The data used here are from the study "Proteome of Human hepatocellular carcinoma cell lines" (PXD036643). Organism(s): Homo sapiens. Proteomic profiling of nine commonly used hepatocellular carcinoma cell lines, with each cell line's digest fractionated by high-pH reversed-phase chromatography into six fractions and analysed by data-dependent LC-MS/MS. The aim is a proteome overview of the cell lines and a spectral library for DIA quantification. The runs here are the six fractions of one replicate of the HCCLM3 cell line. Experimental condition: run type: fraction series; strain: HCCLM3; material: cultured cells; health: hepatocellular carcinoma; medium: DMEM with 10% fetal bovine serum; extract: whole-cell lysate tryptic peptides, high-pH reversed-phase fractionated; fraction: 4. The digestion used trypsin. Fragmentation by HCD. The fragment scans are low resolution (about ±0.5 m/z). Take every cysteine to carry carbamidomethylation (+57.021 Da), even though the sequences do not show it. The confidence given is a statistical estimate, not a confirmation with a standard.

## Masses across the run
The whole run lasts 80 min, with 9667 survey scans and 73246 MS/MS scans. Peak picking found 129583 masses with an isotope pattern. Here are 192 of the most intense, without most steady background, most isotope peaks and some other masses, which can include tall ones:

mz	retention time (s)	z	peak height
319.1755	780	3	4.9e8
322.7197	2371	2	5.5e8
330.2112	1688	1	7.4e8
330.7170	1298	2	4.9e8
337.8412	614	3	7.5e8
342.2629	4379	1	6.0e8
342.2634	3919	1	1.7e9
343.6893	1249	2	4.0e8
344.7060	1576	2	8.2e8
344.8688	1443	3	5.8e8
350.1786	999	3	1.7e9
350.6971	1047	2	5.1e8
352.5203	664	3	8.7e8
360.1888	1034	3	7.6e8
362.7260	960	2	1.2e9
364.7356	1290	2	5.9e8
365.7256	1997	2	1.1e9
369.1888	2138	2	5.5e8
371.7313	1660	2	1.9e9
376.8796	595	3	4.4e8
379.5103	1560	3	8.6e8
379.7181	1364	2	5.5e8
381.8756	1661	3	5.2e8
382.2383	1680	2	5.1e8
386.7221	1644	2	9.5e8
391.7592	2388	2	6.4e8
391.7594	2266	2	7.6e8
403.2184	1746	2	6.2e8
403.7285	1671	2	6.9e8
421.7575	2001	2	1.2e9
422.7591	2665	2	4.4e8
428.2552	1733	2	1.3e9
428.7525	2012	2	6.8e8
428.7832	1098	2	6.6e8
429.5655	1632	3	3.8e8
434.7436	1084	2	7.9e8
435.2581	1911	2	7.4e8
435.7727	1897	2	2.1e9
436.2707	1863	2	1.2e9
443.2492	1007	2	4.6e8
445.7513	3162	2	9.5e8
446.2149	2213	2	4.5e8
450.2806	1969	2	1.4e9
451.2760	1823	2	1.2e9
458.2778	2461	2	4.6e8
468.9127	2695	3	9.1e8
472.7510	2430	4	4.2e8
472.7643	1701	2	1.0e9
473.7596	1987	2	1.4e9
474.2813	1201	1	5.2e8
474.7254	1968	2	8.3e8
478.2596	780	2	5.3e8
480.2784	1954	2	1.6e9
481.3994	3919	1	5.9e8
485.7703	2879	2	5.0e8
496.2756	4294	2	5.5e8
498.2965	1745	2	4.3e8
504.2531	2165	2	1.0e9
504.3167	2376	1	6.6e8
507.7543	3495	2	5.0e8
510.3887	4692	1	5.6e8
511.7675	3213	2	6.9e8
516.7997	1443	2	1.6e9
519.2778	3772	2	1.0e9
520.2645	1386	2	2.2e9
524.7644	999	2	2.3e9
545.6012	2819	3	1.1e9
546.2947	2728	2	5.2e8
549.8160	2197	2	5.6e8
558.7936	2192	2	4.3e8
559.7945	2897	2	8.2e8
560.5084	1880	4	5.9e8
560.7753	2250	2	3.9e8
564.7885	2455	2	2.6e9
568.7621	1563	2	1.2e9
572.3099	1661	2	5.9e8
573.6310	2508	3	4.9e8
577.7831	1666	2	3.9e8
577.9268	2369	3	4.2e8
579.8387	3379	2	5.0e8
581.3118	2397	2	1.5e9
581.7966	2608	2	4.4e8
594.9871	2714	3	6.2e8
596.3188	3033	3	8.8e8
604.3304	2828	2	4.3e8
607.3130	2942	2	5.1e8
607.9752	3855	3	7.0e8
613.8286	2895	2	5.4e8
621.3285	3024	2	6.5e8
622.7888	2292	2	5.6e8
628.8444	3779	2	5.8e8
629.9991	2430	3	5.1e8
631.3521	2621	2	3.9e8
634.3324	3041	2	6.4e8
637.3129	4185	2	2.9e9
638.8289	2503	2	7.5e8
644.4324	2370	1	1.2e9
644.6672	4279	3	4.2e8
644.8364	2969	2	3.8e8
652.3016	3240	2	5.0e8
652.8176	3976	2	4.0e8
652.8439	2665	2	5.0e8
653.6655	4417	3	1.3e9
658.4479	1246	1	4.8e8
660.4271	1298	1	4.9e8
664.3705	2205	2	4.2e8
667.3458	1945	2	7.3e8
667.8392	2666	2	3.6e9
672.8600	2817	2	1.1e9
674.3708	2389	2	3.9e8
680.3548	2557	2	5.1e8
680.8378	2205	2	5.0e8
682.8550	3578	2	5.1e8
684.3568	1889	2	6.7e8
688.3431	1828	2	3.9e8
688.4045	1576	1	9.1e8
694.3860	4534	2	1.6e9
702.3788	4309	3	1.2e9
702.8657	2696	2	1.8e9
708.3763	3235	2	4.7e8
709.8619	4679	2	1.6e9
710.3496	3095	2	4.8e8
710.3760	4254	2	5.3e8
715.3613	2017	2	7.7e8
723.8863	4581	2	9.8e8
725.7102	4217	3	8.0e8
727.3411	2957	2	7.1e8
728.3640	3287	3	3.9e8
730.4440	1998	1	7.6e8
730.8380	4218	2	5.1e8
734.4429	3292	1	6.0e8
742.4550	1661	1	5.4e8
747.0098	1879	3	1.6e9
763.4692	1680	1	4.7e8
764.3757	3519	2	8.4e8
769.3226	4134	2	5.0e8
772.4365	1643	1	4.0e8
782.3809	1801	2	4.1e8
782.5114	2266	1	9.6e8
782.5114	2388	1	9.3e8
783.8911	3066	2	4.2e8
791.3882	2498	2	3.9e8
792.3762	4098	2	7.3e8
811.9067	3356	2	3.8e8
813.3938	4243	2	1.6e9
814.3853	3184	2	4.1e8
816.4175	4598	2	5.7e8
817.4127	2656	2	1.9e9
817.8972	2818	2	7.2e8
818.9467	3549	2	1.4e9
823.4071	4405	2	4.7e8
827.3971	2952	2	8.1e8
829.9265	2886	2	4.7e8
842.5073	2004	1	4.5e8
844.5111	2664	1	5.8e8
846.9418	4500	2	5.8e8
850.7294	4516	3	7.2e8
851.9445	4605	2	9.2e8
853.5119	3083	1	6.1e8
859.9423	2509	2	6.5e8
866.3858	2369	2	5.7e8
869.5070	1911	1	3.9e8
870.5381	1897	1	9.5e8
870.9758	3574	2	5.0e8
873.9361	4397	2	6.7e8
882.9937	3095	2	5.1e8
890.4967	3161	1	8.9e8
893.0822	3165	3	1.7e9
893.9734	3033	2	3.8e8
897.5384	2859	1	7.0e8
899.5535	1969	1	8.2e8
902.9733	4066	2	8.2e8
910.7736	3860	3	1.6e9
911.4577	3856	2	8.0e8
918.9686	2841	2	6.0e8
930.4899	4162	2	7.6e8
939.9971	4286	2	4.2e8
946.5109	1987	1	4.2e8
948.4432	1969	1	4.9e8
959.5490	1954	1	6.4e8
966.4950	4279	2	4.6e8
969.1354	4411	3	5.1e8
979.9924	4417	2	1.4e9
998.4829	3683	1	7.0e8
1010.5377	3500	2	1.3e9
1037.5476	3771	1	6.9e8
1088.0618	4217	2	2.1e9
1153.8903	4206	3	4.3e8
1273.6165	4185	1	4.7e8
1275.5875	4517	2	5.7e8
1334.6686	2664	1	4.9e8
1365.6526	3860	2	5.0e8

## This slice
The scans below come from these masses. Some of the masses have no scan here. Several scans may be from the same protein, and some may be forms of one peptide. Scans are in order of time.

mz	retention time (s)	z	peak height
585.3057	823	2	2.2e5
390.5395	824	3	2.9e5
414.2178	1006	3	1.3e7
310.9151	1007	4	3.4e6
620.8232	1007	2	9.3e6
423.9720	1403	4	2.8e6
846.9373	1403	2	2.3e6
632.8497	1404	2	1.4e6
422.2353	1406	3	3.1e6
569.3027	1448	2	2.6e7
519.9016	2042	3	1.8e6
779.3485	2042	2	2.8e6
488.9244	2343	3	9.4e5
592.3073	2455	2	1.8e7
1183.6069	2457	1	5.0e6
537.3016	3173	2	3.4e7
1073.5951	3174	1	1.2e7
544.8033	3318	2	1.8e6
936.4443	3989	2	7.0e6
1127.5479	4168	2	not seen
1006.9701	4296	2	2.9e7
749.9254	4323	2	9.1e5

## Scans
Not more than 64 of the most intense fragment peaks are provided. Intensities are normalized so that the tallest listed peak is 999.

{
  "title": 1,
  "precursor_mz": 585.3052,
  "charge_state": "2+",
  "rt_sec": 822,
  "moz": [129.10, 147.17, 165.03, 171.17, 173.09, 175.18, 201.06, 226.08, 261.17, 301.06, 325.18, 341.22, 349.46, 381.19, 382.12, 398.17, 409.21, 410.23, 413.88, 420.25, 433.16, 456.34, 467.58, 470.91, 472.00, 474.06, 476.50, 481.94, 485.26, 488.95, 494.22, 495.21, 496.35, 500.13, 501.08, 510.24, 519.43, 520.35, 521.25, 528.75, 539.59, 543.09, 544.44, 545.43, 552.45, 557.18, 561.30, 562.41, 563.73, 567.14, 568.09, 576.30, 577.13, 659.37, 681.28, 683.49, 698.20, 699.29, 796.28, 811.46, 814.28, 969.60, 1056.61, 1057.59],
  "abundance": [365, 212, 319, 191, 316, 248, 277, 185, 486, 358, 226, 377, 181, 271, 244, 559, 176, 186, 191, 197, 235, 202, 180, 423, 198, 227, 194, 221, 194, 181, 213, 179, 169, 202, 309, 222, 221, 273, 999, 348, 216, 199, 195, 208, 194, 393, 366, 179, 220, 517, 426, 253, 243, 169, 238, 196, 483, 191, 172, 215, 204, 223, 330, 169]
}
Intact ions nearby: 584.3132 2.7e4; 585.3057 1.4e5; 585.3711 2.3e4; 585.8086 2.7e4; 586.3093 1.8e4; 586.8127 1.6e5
Peptide matches:
#1 LSGTIHYHNK [99%]
Source protein: Glycerol-3-phosphate acyltransferase 3 (GPAT3, Q53EU6)
Explained peaks: 147.17 -> y1; 261.17 -> y2; 398.17 -> y3; 561.30 -> y4; 698.20 -> y5; 811.46 -> y6; 969.60 -> y8; 485.26 -> y8++; 1056.61 -> y9; 528.75 -> y9++; 201.06 -> b2; 129.10 -> y1-H2O; 381.19 -> y3-NH3; 681.28 -> y5-NH3; 341.22 -> b4-H2O; 173.09 -> a2; 576.30 -> prec-H2O++; 562.41 -> y4 M+1; 699.29 -> y5 M+1; 1057.59 -> y9 M+1

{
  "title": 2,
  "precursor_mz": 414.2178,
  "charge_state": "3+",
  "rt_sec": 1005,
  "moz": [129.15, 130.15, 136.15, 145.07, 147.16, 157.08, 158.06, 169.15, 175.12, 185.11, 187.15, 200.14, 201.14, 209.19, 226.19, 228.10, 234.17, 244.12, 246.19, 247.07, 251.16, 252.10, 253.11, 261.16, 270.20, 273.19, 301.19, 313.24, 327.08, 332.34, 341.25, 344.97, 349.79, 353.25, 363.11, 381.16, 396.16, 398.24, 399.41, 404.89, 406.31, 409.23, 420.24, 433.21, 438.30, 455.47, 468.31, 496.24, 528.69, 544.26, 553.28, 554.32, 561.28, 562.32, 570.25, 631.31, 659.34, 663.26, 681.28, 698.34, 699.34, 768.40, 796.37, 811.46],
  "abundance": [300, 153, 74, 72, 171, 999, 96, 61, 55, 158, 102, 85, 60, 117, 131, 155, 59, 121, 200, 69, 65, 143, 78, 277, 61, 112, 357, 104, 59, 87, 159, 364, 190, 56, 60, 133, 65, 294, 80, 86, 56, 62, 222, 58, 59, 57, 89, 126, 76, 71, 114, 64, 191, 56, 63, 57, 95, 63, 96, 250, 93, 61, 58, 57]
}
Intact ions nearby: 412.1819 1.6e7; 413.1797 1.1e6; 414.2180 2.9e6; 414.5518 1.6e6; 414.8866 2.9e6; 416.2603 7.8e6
Relative to scan 1, this peptide measures about 71.04 Da heavier. Shared peaks include scan 1's y1, y2, y3, y4, y5, y6 and y9++.
Peptide matches:
#1 ALSGTIHYHNK [99%]
Source protein: Glycerol-3-phosphate acyltransferase 3 (GPAT3, Q53EU6)
Explained peaks: 147.16 -> y1; 261.16 -> y2; 398.24 -> y3; 561.28 -> y4; 698.34 -> y5; 349.79 -> y5++; 811.46 -> y6; 406.31 -> y6++; 528.69 -> y9++; 185.11 -> b2; 129.15 -> y1-H2O; 381.16 -> y3-NH3; 544.26 -> y4-NH3; 681.28 -> y5-NH3; 157.08 -> a2; 301.19 -> a4; 244.12 -> y2-NH3 or a3; 136.15 -> imm. Y; 399.41 -> y3 M+1; 562.32 -> y4 M+1; 699.34 -> y5 M+1

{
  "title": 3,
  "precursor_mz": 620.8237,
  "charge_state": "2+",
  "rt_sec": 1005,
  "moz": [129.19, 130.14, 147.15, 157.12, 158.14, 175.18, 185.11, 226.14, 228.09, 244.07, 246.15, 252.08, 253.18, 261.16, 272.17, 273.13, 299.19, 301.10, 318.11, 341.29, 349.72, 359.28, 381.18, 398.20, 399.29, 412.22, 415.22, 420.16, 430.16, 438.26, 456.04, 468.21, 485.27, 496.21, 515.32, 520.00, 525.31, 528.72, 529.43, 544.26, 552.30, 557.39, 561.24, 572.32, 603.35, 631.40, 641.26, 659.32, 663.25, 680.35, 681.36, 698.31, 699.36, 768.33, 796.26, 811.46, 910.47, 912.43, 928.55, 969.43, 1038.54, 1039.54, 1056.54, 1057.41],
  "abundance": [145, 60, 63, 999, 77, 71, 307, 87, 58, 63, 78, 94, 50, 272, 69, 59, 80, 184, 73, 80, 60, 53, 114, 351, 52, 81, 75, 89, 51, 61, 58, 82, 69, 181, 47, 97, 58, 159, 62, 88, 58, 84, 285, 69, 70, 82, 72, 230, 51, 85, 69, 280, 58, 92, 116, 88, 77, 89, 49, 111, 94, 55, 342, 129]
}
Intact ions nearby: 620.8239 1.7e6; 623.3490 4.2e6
Same neutral mass as scan 2, at another charge and at about the same time. Recurring here: that scan's y1, y2, y3, y4, y5, y5++, y6 and y9++.
Peptide matches:
#1 ALSGTIHYHNK [99%]
Source protein: Glycerol-3-phosphate acyltransferase 3 (GPAT3, Q53EU6)
Explained peaks: 147.15 -> y1; 261.16 -> y2; 398.20 -> y3; 561.24 -> y4; 698.31 -> y5; 349.72 -> y5++; 811.46 -> y6; 912.43 -> y7; 969.43 -> y8; 485.27 -> y8++; 1056.54 -> y9; 528.72 -> y9++; 185.11 -> b2; 272.17 -> b3; 430.16 -> b5; 680.35 -> b7; 381.18 -> y3-NH3; 544.26 -> y4-NH3; 1038.54 -> y9-H2O; 412.22 -> b5-H2O; 525.31 -> b6-H2O; 157.12 -> a2; 301.10 -> a4; 515.32 -> a6; 399.29 -> y3 M+1; 699.36 -> y5 M+1; 1057.41 -> y9 M+1

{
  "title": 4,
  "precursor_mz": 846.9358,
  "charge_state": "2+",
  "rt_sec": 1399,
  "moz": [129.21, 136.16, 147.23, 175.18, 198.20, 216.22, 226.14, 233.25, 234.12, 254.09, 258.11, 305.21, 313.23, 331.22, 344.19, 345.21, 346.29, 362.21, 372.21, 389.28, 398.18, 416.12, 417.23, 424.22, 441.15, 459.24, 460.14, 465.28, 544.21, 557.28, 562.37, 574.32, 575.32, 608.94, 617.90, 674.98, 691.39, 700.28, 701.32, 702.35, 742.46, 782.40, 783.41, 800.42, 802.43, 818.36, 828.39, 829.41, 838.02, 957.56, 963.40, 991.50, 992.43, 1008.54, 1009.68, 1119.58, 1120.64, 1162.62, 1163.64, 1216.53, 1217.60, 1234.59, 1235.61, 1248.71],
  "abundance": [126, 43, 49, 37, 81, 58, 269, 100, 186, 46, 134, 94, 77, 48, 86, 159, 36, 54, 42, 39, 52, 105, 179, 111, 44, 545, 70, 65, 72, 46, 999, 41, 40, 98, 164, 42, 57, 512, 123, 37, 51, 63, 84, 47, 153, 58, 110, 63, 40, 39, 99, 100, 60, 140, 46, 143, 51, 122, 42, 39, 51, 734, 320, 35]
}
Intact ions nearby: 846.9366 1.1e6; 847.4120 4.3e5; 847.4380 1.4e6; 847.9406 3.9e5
Peptide matches:
#1 FIRPADQYKDPQSK [99%]
Source protein: Unconventional myosin-VI (MYO6, Q9UM54)
Explained peaks: 147.23 -> y1; 234.12 -> y2; 362.21 -> y3; 459.24 -> y4; 574.32 -> y5; 702.35 -> y6; 417.23 -> b3; 700.28 -> b6; 828.39 -> b7; 991.50 -> b8; 1119.58 -> b9; 1234.59 -> b10; 617.90 -> b10++; 344.19 -> y3-H2O; 345.21 -> y3-NH3; 441.15 -> y4-H2O; 424.22 -> y7-H2O++; 1216.53 -> b10-H2O; 1217.60 -> b10-NH3; 233.25 -> a2; 389.28 -> a3; 800.42 -> a7; 838.02 -> prec-H2O++; 136.16 -> imm. Y; 460.14 -> y4 M+1; 701.32 -> b6 M+1; 829.41 -> b7 M+1; 992.43 -> b8 M+1; 1120.64 -> b9 M+1; 1235.61 -> b10 M+1

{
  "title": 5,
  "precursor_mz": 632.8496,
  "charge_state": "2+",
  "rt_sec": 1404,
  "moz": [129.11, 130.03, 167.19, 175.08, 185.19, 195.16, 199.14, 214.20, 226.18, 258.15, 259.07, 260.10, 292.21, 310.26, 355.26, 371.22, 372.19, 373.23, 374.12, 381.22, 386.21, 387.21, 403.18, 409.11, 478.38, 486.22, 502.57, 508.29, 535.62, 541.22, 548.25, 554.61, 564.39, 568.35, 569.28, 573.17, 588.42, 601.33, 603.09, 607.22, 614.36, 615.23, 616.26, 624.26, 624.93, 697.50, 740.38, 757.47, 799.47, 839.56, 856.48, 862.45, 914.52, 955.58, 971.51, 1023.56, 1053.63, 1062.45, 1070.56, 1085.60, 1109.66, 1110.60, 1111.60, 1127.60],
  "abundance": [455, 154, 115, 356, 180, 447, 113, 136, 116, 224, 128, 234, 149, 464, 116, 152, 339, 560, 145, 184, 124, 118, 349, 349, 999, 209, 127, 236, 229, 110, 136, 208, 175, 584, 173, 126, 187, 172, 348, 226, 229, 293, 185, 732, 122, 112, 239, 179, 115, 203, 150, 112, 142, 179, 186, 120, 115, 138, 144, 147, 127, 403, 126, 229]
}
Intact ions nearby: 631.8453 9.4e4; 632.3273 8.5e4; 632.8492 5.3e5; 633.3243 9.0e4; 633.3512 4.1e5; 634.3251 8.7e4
Peptide matches:
#1 HGDVVVVRPMR [99%]
Source protein: Cytoplasmic tRNA 2-thiolation protein 2 (CTU2, Q2VPK5)
Explained peaks: 175.08 -> y1; 403.18 -> y3; 757.47 -> y6; 856.48 -> y7; 955.58 -> y8; 478.38 -> y8++; 1070.56 -> y9; 1127.60 -> y10; 564.39 -> y10++; 195.16 -> b2; 310.26 -> b3; 409.11 -> b4; 508.29 -> b5; 607.22 -> b6; 862.45 -> b8; 386.21 -> y3-NH3; 541.22 -> y4-H2O; 740.38 -> y6-NH3; 292.21 -> b3-H2O; 167.19 -> a2; 381.22 -> a4

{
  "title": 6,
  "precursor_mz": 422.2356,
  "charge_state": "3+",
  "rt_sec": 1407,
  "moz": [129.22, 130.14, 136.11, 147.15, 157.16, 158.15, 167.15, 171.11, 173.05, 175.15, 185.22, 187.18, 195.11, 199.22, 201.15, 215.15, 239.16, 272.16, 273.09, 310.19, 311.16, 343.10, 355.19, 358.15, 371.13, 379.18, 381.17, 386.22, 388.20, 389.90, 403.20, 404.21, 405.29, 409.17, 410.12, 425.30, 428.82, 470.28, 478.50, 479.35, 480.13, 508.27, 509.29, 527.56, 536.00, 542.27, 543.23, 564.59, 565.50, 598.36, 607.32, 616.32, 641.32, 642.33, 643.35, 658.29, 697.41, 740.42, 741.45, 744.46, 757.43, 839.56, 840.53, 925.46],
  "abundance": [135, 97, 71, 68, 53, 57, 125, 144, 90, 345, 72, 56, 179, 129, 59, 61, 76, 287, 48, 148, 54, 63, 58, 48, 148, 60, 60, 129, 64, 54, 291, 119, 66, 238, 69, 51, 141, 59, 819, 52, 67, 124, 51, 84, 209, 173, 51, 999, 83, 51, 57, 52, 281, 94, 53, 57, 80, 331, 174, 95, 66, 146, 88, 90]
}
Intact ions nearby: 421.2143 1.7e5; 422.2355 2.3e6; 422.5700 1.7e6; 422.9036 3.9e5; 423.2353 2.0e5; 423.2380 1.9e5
The same neutral mass as scan 5, at another charge and at about the same time. Shared peaks include scan 5's b4, b5, b6, y1, y3, y6, y8++ and y10++.
Peptide matches:
#1 HGDVVVVRPMR [99%]
Source protein: Cytoplasmic tRNA 2-thiolation protein 2 (CTU2, Q2VPK5)
Explained peaks: 175.15 -> y1; 403.20 -> y3; 757.43 -> y6; 379.18 -> y6++; 428.82 -> y7++; 478.50 -> y8++; 536.00 -> y9++; 564.59 -> y10++; 195.11 -> b2; 310.19 -> b3; 409.17 -> b4; 508.27 -> b5; 607.32 -> b6; 157.16 -> y1-H2O; 158.15 -> y1-NH3; 386.22 -> y3-NH3; 542.27 -> y4-NH3; 740.42 -> y6-NH3; 839.56 -> y7-NH3; 167.15 -> a2; 381.17 -> a4; 410.12 -> b4 M+1; 509.29 -> b5 M+1; 543.23 -> y4-NH3 M+1; 741.45 -> y6-NH3 M+1; 840.53 -> y7-NH3 M+1

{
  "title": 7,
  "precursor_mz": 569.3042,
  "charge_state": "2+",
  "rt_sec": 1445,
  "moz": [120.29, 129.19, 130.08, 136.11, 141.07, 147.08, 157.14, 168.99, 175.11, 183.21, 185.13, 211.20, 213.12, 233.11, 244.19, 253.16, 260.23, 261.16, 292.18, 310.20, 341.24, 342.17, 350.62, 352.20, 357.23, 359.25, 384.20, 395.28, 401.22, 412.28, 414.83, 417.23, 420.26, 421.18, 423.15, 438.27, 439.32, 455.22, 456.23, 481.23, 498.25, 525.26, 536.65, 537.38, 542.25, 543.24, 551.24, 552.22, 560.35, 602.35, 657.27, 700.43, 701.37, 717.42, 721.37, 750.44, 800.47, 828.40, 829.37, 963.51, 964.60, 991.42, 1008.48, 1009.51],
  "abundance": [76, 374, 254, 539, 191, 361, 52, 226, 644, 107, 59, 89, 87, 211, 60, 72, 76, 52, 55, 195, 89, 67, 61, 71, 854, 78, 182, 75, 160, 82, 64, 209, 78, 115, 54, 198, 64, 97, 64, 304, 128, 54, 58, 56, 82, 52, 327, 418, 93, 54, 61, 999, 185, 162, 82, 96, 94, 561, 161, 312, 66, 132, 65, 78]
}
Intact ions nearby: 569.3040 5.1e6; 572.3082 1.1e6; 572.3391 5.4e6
Relative to scan 4, the neutral mass is about 555.26 Da lighter. Shared peaks include that scan's b3, b6, b7, b8 and y1.
Peptide matches:
#1 FIRPADQYK [99%]
Source protein: Unconventional myosin-VI (MYO6, Q9UM54)
Explained peaks: 147.08 -> y1; 310.20 -> y2; 438.27 -> y3; 721.37 -> y6; 261.16 -> b2; 417.23 -> b3; 700.43 -> b6; 350.62 -> b6++; 828.40 -> b7; 991.42 -> b8; 292.18 -> y2-H2O; 420.26 -> y3-H2O; 421.18 -> y3-NH3; 233.11 -> a2; 560.35 -> prec-H2O++; 136.11 -> imm. Y; 701.37 -> b6 M+1; 829.37 -> b7 M+1

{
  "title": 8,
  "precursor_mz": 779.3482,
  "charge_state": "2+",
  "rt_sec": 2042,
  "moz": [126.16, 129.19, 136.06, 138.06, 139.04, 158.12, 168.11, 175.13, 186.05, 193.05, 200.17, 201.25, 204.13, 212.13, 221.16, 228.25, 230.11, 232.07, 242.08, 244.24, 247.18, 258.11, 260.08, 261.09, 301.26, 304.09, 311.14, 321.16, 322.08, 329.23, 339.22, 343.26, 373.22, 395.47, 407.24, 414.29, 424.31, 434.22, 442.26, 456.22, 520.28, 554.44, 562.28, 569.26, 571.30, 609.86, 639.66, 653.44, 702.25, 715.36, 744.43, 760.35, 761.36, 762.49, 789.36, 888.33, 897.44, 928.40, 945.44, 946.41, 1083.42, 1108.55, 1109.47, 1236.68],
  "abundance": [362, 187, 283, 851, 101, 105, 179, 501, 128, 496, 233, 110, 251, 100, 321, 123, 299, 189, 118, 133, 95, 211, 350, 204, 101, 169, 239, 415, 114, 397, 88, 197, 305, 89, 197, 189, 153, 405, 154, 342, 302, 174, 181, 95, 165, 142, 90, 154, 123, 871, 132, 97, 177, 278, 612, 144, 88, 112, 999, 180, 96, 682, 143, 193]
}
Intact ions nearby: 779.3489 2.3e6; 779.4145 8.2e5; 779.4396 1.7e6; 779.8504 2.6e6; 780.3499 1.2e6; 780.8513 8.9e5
Peptide matches:
#1 GYTQYGVSMHCVR [99%]
Source protein: DNA-directed RNA polymerase I subunit RPA2 (POLR1B, Q9H9Y6)
Explained peaks: 175.13 -> y1; 434.22 -> y3; 571.30 -> y4; 702.25 -> y5; 789.36 -> y6; 395.47 -> y6++; 888.33 -> y7; 945.44 -> y8; 1108.55 -> y9; 1236.68 -> y10; 221.16 -> b2; 158.12 -> y1-NH3; 928.40 -> y8-NH3; 304.09 -> b3-H2O; 193.05 -> a2; 136.06 -> imm. Y; 946.41 -> y8 M+1; 1109.47 -> y9 M+1

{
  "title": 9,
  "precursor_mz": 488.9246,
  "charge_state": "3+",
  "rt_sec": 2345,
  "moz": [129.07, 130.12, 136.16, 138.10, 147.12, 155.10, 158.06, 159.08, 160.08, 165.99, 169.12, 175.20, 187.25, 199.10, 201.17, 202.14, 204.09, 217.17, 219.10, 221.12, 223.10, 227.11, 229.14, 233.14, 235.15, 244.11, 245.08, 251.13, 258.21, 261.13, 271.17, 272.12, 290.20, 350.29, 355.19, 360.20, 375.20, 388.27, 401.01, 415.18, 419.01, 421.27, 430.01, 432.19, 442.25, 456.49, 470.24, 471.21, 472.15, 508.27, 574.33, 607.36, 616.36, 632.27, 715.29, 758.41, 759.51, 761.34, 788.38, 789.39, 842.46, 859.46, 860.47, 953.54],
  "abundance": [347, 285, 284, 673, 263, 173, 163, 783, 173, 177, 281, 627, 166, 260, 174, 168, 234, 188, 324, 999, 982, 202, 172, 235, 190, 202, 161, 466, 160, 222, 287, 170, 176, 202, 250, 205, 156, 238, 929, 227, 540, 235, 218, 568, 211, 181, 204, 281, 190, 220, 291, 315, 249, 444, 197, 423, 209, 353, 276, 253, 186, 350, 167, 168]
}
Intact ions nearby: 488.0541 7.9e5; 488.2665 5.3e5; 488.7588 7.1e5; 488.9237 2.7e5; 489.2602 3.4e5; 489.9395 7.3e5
Peptide matches:
#1 LHVSAVPESLPCR [99%]
Source protein: Origin recognition complex subunit 1 (ORC1, Q13415)
Explained peaks: 175.20 -> y1; 432.19 -> y3; 632.27 -> y5; 761.34 -> y6; 430.01 -> y7++; 251.13 -> b2; 350.29 -> b3; 219.10 -> b4++; 508.27 -> b5; 607.36 -> b6; 158.06 -> y1-NH3; 415.18 -> y3-NH3; 233.14 -> b2-H2O; 223.10 -> a2

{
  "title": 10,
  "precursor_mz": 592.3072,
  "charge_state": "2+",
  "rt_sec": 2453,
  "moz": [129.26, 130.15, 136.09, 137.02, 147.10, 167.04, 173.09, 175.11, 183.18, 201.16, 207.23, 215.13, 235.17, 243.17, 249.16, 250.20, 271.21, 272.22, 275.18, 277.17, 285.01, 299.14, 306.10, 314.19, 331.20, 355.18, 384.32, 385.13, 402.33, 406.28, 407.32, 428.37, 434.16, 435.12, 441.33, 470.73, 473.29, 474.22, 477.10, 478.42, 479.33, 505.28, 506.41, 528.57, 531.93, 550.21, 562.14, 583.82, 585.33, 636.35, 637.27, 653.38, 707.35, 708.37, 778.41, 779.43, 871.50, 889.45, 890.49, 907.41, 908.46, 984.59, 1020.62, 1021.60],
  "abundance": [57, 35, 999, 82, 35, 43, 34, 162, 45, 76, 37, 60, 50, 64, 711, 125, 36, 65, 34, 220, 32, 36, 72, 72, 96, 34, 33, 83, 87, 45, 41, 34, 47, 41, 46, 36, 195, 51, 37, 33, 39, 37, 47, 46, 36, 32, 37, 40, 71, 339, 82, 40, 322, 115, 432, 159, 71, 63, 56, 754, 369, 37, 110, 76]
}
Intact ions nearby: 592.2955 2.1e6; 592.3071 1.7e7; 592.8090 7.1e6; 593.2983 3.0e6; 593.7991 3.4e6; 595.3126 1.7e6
Peptide matches:
#1 YLEAAYAAGVR [99%]
Source protein: Uridine phosphorylase 1 (UPP1, Q16831)
Explained peaks: 175.11 -> y1; 331.20 -> y3; 402.33 -> y4; 473.29 -> y5; 636.35 -> y6; 707.35 -> y7; 778.41 -> y8; 907.41 -> y9; 1020.62 -> y10; 277.17 -> b2; 406.28 -> b3; 314.19 -> y3-NH3; 384.32 -> y4-H2O; 385.13 -> y4-NH3; 889.45 -> y9-H2O; 249.16 -> a2; 474.22 -> y5 M+1; 637.27 -> y6 M+1; 708.37 -> y7 M+1; 779.43 -> y8 M+1; 908.46 -> y9 M+1; 1021.60 -> y10 M+1

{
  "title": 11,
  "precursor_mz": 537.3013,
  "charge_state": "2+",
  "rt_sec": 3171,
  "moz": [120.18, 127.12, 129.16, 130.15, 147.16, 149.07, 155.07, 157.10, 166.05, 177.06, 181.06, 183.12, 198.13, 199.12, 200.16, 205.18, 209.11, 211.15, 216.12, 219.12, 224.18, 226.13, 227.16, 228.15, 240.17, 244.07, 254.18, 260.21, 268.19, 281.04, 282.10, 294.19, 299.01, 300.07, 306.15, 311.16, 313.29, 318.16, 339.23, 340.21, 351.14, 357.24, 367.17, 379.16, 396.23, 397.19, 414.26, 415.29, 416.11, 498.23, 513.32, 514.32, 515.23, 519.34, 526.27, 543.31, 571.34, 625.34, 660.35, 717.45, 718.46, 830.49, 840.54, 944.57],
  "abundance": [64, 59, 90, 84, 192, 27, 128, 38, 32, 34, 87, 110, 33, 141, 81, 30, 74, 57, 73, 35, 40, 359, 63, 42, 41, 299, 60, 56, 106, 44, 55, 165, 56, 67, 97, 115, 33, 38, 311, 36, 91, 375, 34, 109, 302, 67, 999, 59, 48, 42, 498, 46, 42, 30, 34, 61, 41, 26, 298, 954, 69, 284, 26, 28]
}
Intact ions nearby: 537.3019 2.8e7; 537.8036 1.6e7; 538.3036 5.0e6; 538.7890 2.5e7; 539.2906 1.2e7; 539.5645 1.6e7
Peptide matches:
#1 ENLGFVGPLK [99%]
Source protein: Succinate--CoA ligase [GDP-forming] subunit beta, mitochondrial (SUCLG2, Q96I99)
Explained peaks: 147.16 -> y1; 260.21 -> y2; 357.24 -> y3; 414.26 -> y4; 513.32 -> y5; 717.45 -> y7; 830.49 -> y8; 944.57 -> y9; 244.07 -> b2; 129.16 -> y1-H2O; 226.13 -> b2-H2O; 543.31 -> b5-H2O; 216.12 -> a2; 339.23 -> y3-H2O or b3-H2O; 396.23 -> b4-H2O or y4-H2O; 660.35 -> b6 or y6; 120.18 -> imm. F; 415.29 -> y4 M+1; 514.32 -> y5 M+1; 718.46 -> y7 M+1

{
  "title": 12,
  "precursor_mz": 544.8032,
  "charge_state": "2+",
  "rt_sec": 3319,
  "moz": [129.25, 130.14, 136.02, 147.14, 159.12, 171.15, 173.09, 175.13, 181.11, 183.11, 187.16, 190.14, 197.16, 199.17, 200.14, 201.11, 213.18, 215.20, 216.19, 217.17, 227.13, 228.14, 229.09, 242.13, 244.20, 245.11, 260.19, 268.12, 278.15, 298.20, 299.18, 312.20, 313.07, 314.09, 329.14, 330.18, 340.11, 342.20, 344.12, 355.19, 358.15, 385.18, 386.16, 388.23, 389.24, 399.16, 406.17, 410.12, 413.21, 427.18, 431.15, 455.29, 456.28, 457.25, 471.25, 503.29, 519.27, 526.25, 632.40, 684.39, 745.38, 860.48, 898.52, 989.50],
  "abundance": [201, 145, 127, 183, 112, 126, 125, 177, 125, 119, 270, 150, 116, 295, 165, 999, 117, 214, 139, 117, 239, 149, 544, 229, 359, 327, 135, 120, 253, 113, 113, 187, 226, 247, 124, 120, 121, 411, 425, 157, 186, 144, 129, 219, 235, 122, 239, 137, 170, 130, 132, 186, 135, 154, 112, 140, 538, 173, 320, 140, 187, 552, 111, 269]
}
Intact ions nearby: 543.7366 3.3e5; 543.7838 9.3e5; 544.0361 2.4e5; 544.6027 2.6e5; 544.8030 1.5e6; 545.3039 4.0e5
Peptide matches:
#1 VEDLILQMK [99%]
Source protein: Probable ATP-dependent RNA helicase DHX37 (DHX37, Q8IY37)
Explained peaks: 147.14 -> y1; 278.15 -> y2; 406.17 -> y3; 519.27 -> y4; 632.40 -> y5; 745.38 -> y6; 860.48 -> y7; 989.50 -> y8; 229.09 -> b2; 344.12 -> b3; 457.25 -> b4; 388.23 -> y3-H2O; 201.11 -> a2; 260.19 -> y4++ or y2-H2O

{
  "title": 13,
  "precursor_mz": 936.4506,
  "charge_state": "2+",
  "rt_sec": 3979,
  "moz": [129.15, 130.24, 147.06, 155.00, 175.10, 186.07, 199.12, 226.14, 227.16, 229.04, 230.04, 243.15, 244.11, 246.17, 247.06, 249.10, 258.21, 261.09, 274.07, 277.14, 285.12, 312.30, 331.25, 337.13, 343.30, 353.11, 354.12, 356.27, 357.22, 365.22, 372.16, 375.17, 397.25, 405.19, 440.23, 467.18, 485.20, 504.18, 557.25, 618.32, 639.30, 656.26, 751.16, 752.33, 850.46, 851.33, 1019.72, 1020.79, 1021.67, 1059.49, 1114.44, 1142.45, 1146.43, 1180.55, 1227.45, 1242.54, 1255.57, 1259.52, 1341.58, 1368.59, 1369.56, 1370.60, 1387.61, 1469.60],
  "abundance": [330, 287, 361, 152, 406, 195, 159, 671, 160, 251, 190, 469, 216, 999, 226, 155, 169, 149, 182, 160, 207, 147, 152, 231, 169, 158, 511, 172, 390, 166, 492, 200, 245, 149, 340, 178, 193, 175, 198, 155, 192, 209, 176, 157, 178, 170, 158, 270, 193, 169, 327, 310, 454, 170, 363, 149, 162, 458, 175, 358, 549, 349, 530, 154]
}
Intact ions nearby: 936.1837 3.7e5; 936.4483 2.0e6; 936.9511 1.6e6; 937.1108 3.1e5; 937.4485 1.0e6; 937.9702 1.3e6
Peptide matches:
#1 ENQLQLSCFINQEVK and a sodium ion in place of a proton (+21.982 Da), position not fixed by the fragments [90%]
Source protein: Ubiquitin carboxyl-terminal hydrolase 14 (USP14, P54578)
Explained peaks: 147.06 -> y1; 246.17 -> y2; 397.25 -> y3; 639.30 -> y5; 752.33 -> y6; 1059.49 -> y8; 1146.43 -> y9; 1259.52 -> y10; 1387.61 -> y11; 372.16 -> b3; 485.20 -> b4; 129.15 -> y1-H2O; 229.04 -> y2-NH3; 1242.54 -> y10-NH3; 226.14 -> b2-H2O; 354.12 -> b3-H2O; 467.18 -> b4-H2O

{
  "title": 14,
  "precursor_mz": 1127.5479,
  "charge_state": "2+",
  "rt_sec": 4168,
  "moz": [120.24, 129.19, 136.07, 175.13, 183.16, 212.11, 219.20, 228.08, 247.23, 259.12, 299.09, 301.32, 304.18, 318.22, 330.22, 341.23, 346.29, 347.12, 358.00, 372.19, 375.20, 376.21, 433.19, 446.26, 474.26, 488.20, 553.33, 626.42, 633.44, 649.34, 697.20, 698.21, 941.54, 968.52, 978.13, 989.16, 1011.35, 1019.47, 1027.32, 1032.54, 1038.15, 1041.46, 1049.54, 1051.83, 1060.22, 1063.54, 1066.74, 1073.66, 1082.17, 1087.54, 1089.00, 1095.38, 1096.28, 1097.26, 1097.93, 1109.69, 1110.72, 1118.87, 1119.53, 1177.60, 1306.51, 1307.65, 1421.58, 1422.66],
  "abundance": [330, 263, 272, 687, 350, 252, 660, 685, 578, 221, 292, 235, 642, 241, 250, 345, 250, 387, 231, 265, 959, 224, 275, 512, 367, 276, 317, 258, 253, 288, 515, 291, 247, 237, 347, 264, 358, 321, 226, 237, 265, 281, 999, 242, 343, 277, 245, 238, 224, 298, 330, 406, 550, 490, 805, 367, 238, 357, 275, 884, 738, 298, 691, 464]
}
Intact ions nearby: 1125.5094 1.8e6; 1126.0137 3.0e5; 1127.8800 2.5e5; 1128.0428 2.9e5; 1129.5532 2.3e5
Peptide matches:
#1 FVAGVIFVDEGAACGQSLEER [90%]
Source protein: Cytoplasmic tRNA 2-thiolation protein 2 (CTU2, Q2VPK5)
Explained peaks: 175.13 -> y1; 304.18 -> y2; 433.19 -> y3; 633.44 -> y5; 1049.54 -> y9; 1177.60 -> y11; 1306.51 -> y12; 1421.58 -> y13; 247.23 -> b2; 318.22 -> b3; 375.20 -> b4; 474.26 -> b5; 1032.54 -> y9-NH3; 219.20 -> a2; 446.26 -> a5; 1118.87 -> prec-H2O++; 376.21 -> b4 M+1; 1307.65 -> y12 M+1; 1422.66 -> y13 M+1

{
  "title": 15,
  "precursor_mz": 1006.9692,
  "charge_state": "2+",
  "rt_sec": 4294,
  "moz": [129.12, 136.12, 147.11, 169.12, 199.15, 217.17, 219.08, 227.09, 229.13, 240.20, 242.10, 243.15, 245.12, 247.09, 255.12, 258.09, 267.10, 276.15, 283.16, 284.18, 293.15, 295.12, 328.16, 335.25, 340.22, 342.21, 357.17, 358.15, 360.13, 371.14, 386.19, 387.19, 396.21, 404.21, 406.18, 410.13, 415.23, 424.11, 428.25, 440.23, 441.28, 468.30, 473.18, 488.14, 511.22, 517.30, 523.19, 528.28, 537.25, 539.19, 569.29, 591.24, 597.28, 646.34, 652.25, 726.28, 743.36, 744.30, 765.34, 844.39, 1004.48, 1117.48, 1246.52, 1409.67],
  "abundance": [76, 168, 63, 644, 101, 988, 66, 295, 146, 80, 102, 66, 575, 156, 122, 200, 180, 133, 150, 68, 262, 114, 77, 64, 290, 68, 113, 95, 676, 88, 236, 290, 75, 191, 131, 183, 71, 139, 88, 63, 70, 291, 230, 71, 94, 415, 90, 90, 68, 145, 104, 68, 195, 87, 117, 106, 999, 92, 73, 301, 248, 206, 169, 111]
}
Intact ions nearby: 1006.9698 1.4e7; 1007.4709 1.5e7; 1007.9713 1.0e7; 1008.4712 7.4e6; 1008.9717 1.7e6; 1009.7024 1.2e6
Peptide matches:
#1 LMLDMYELCTPELQEK [99%]
Source protein: Ubiquitin carboxyl-terminal hydrolase 14 (USP14, P54578)
Explained peaks: 147.11 -> y1; 276.15 -> y2; 404.21 -> y3; 517.30 -> y4; 646.34 -> y5; 743.36 -> y6; 844.39 -> y7; 1004.48 -> y8; 1117.48 -> y9; 1246.52 -> y10; 1409.67 -> y11; 245.12 -> b2; 358.15 -> b3; 473.18 -> b4; 129.12 -> y1-H2O; 258.09 -> y2-H2O; 386.19 -> y3-H2O; 387.19 -> y3-NH3; 726.28 -> y6-NH3; 227.09 -> b2-H2O; 340.22 -> b3-H2O; 217.17 -> a2; 136.12 -> imm. Y; 744.30 -> y6 M+1

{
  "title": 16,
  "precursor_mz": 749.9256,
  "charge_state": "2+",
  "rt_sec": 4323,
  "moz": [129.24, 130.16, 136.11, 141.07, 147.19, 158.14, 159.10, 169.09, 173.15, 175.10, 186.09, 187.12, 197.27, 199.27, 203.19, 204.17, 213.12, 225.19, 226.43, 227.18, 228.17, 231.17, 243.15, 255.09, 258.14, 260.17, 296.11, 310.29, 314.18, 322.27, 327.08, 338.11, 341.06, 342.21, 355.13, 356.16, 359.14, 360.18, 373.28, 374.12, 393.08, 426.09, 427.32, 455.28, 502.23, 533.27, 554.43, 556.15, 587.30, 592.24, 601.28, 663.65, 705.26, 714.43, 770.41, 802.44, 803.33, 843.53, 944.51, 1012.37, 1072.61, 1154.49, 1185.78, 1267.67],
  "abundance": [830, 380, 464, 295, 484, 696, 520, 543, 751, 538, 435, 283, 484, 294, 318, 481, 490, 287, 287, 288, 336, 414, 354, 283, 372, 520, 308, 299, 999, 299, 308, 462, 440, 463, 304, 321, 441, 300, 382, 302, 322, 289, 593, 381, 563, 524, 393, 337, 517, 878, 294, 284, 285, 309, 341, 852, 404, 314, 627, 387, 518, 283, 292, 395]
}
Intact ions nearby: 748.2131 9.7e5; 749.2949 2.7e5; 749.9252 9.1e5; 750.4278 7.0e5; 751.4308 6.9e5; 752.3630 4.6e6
Peptide matches:
#1 NAQLQTELVEILK [99%]
Source protein: Cullin-5 (CUL5, Q93034)
Explained peaks: 147.19 -> y1; 260.17 -> y2; 373.28 -> y3; 502.23 -> y4; 601.28 -> y5; 714.43 -> y6; 843.53 -> y7; 944.51 -> y8; 1072.61 -> y9; 1185.78 -> y10; 186.09 -> b2; 314.18 -> b3; 427.32 -> b4; 169.09 -> b2-NH3; 296.11 -> b3-H2O; 158.14 -> a2

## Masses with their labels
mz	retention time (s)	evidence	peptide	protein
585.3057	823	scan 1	LSGTIHYHNK	GPAT3
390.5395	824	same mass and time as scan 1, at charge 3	LSGTIHYHNK	GPAT3
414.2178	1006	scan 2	ALSGTIHYHNK	GPAT3
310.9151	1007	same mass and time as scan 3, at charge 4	ALSGTIHYHNK	GPAT3
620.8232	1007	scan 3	ALSGTIHYHNK	GPAT3
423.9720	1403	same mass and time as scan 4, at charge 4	FIRPADQYKDPQSK	MYO6
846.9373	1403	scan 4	FIRPADQYKDPQSK	MYO6
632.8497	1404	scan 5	HGDVVVVRPMR	CTU2
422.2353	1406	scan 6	HGDVVVVRPMR	CTU2
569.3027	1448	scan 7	FIRPADQYK	MYO6
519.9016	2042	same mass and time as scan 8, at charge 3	GYTQYGVSMHCVR	POLR1B
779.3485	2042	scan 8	GYTQYGVSMHCVR	POLR1B
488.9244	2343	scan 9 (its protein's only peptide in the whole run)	LHVSAVPESLPCR	ORC1 (rests on one peptide)
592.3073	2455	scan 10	YLEAAYAAGVR	UPP1
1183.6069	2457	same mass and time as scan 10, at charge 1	YLEAAYAAGVR	UPP1
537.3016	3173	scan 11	ENLGFVGPLK	SUCLG2
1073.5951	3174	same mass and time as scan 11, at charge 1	ENLGFVGPLK	SUCLG2
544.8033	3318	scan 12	VEDLILQMK	DHX37
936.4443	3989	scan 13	ENQLQLSCFINQEVK with a sodium ion in place of a proton (+21.982 Da); the site is not settled	USP14
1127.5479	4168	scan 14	FVAGVIFVDEGAACGQSLEER	CTU2
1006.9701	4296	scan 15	LMLDMYELCTPELQEK	USP14
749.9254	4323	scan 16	NAQLQTELVEILK	CUL5

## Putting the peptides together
- Scans 1, 2 and 3: 2 peptides of Glycerol-3-phosphate acyltransferase 3 (GPAT3, Q53EU6). These scans cover residues 205-215 of its 434 residues.
- Scans 4 and 7: 2 peptides of Unconventional myosin-VI (MYO6, Q9UM54). These scans cover residues 1184-1197 of its 1294 residues.
- Scans 5, 6 and 14: 2 peptides of Cytoplasmic tRNA 2-thiolation protein 2 (CTU2, Q2VPK5). These scans cover residues 106-126 and 298-308 of its 515 residues.
- Scans 13 and 15: 2 peptides of Ubiquitin carboxyl-terminal hydrolase 14 (USP14, P54578). These scans cover residues 270-284 and 351-366 of its 494 residues.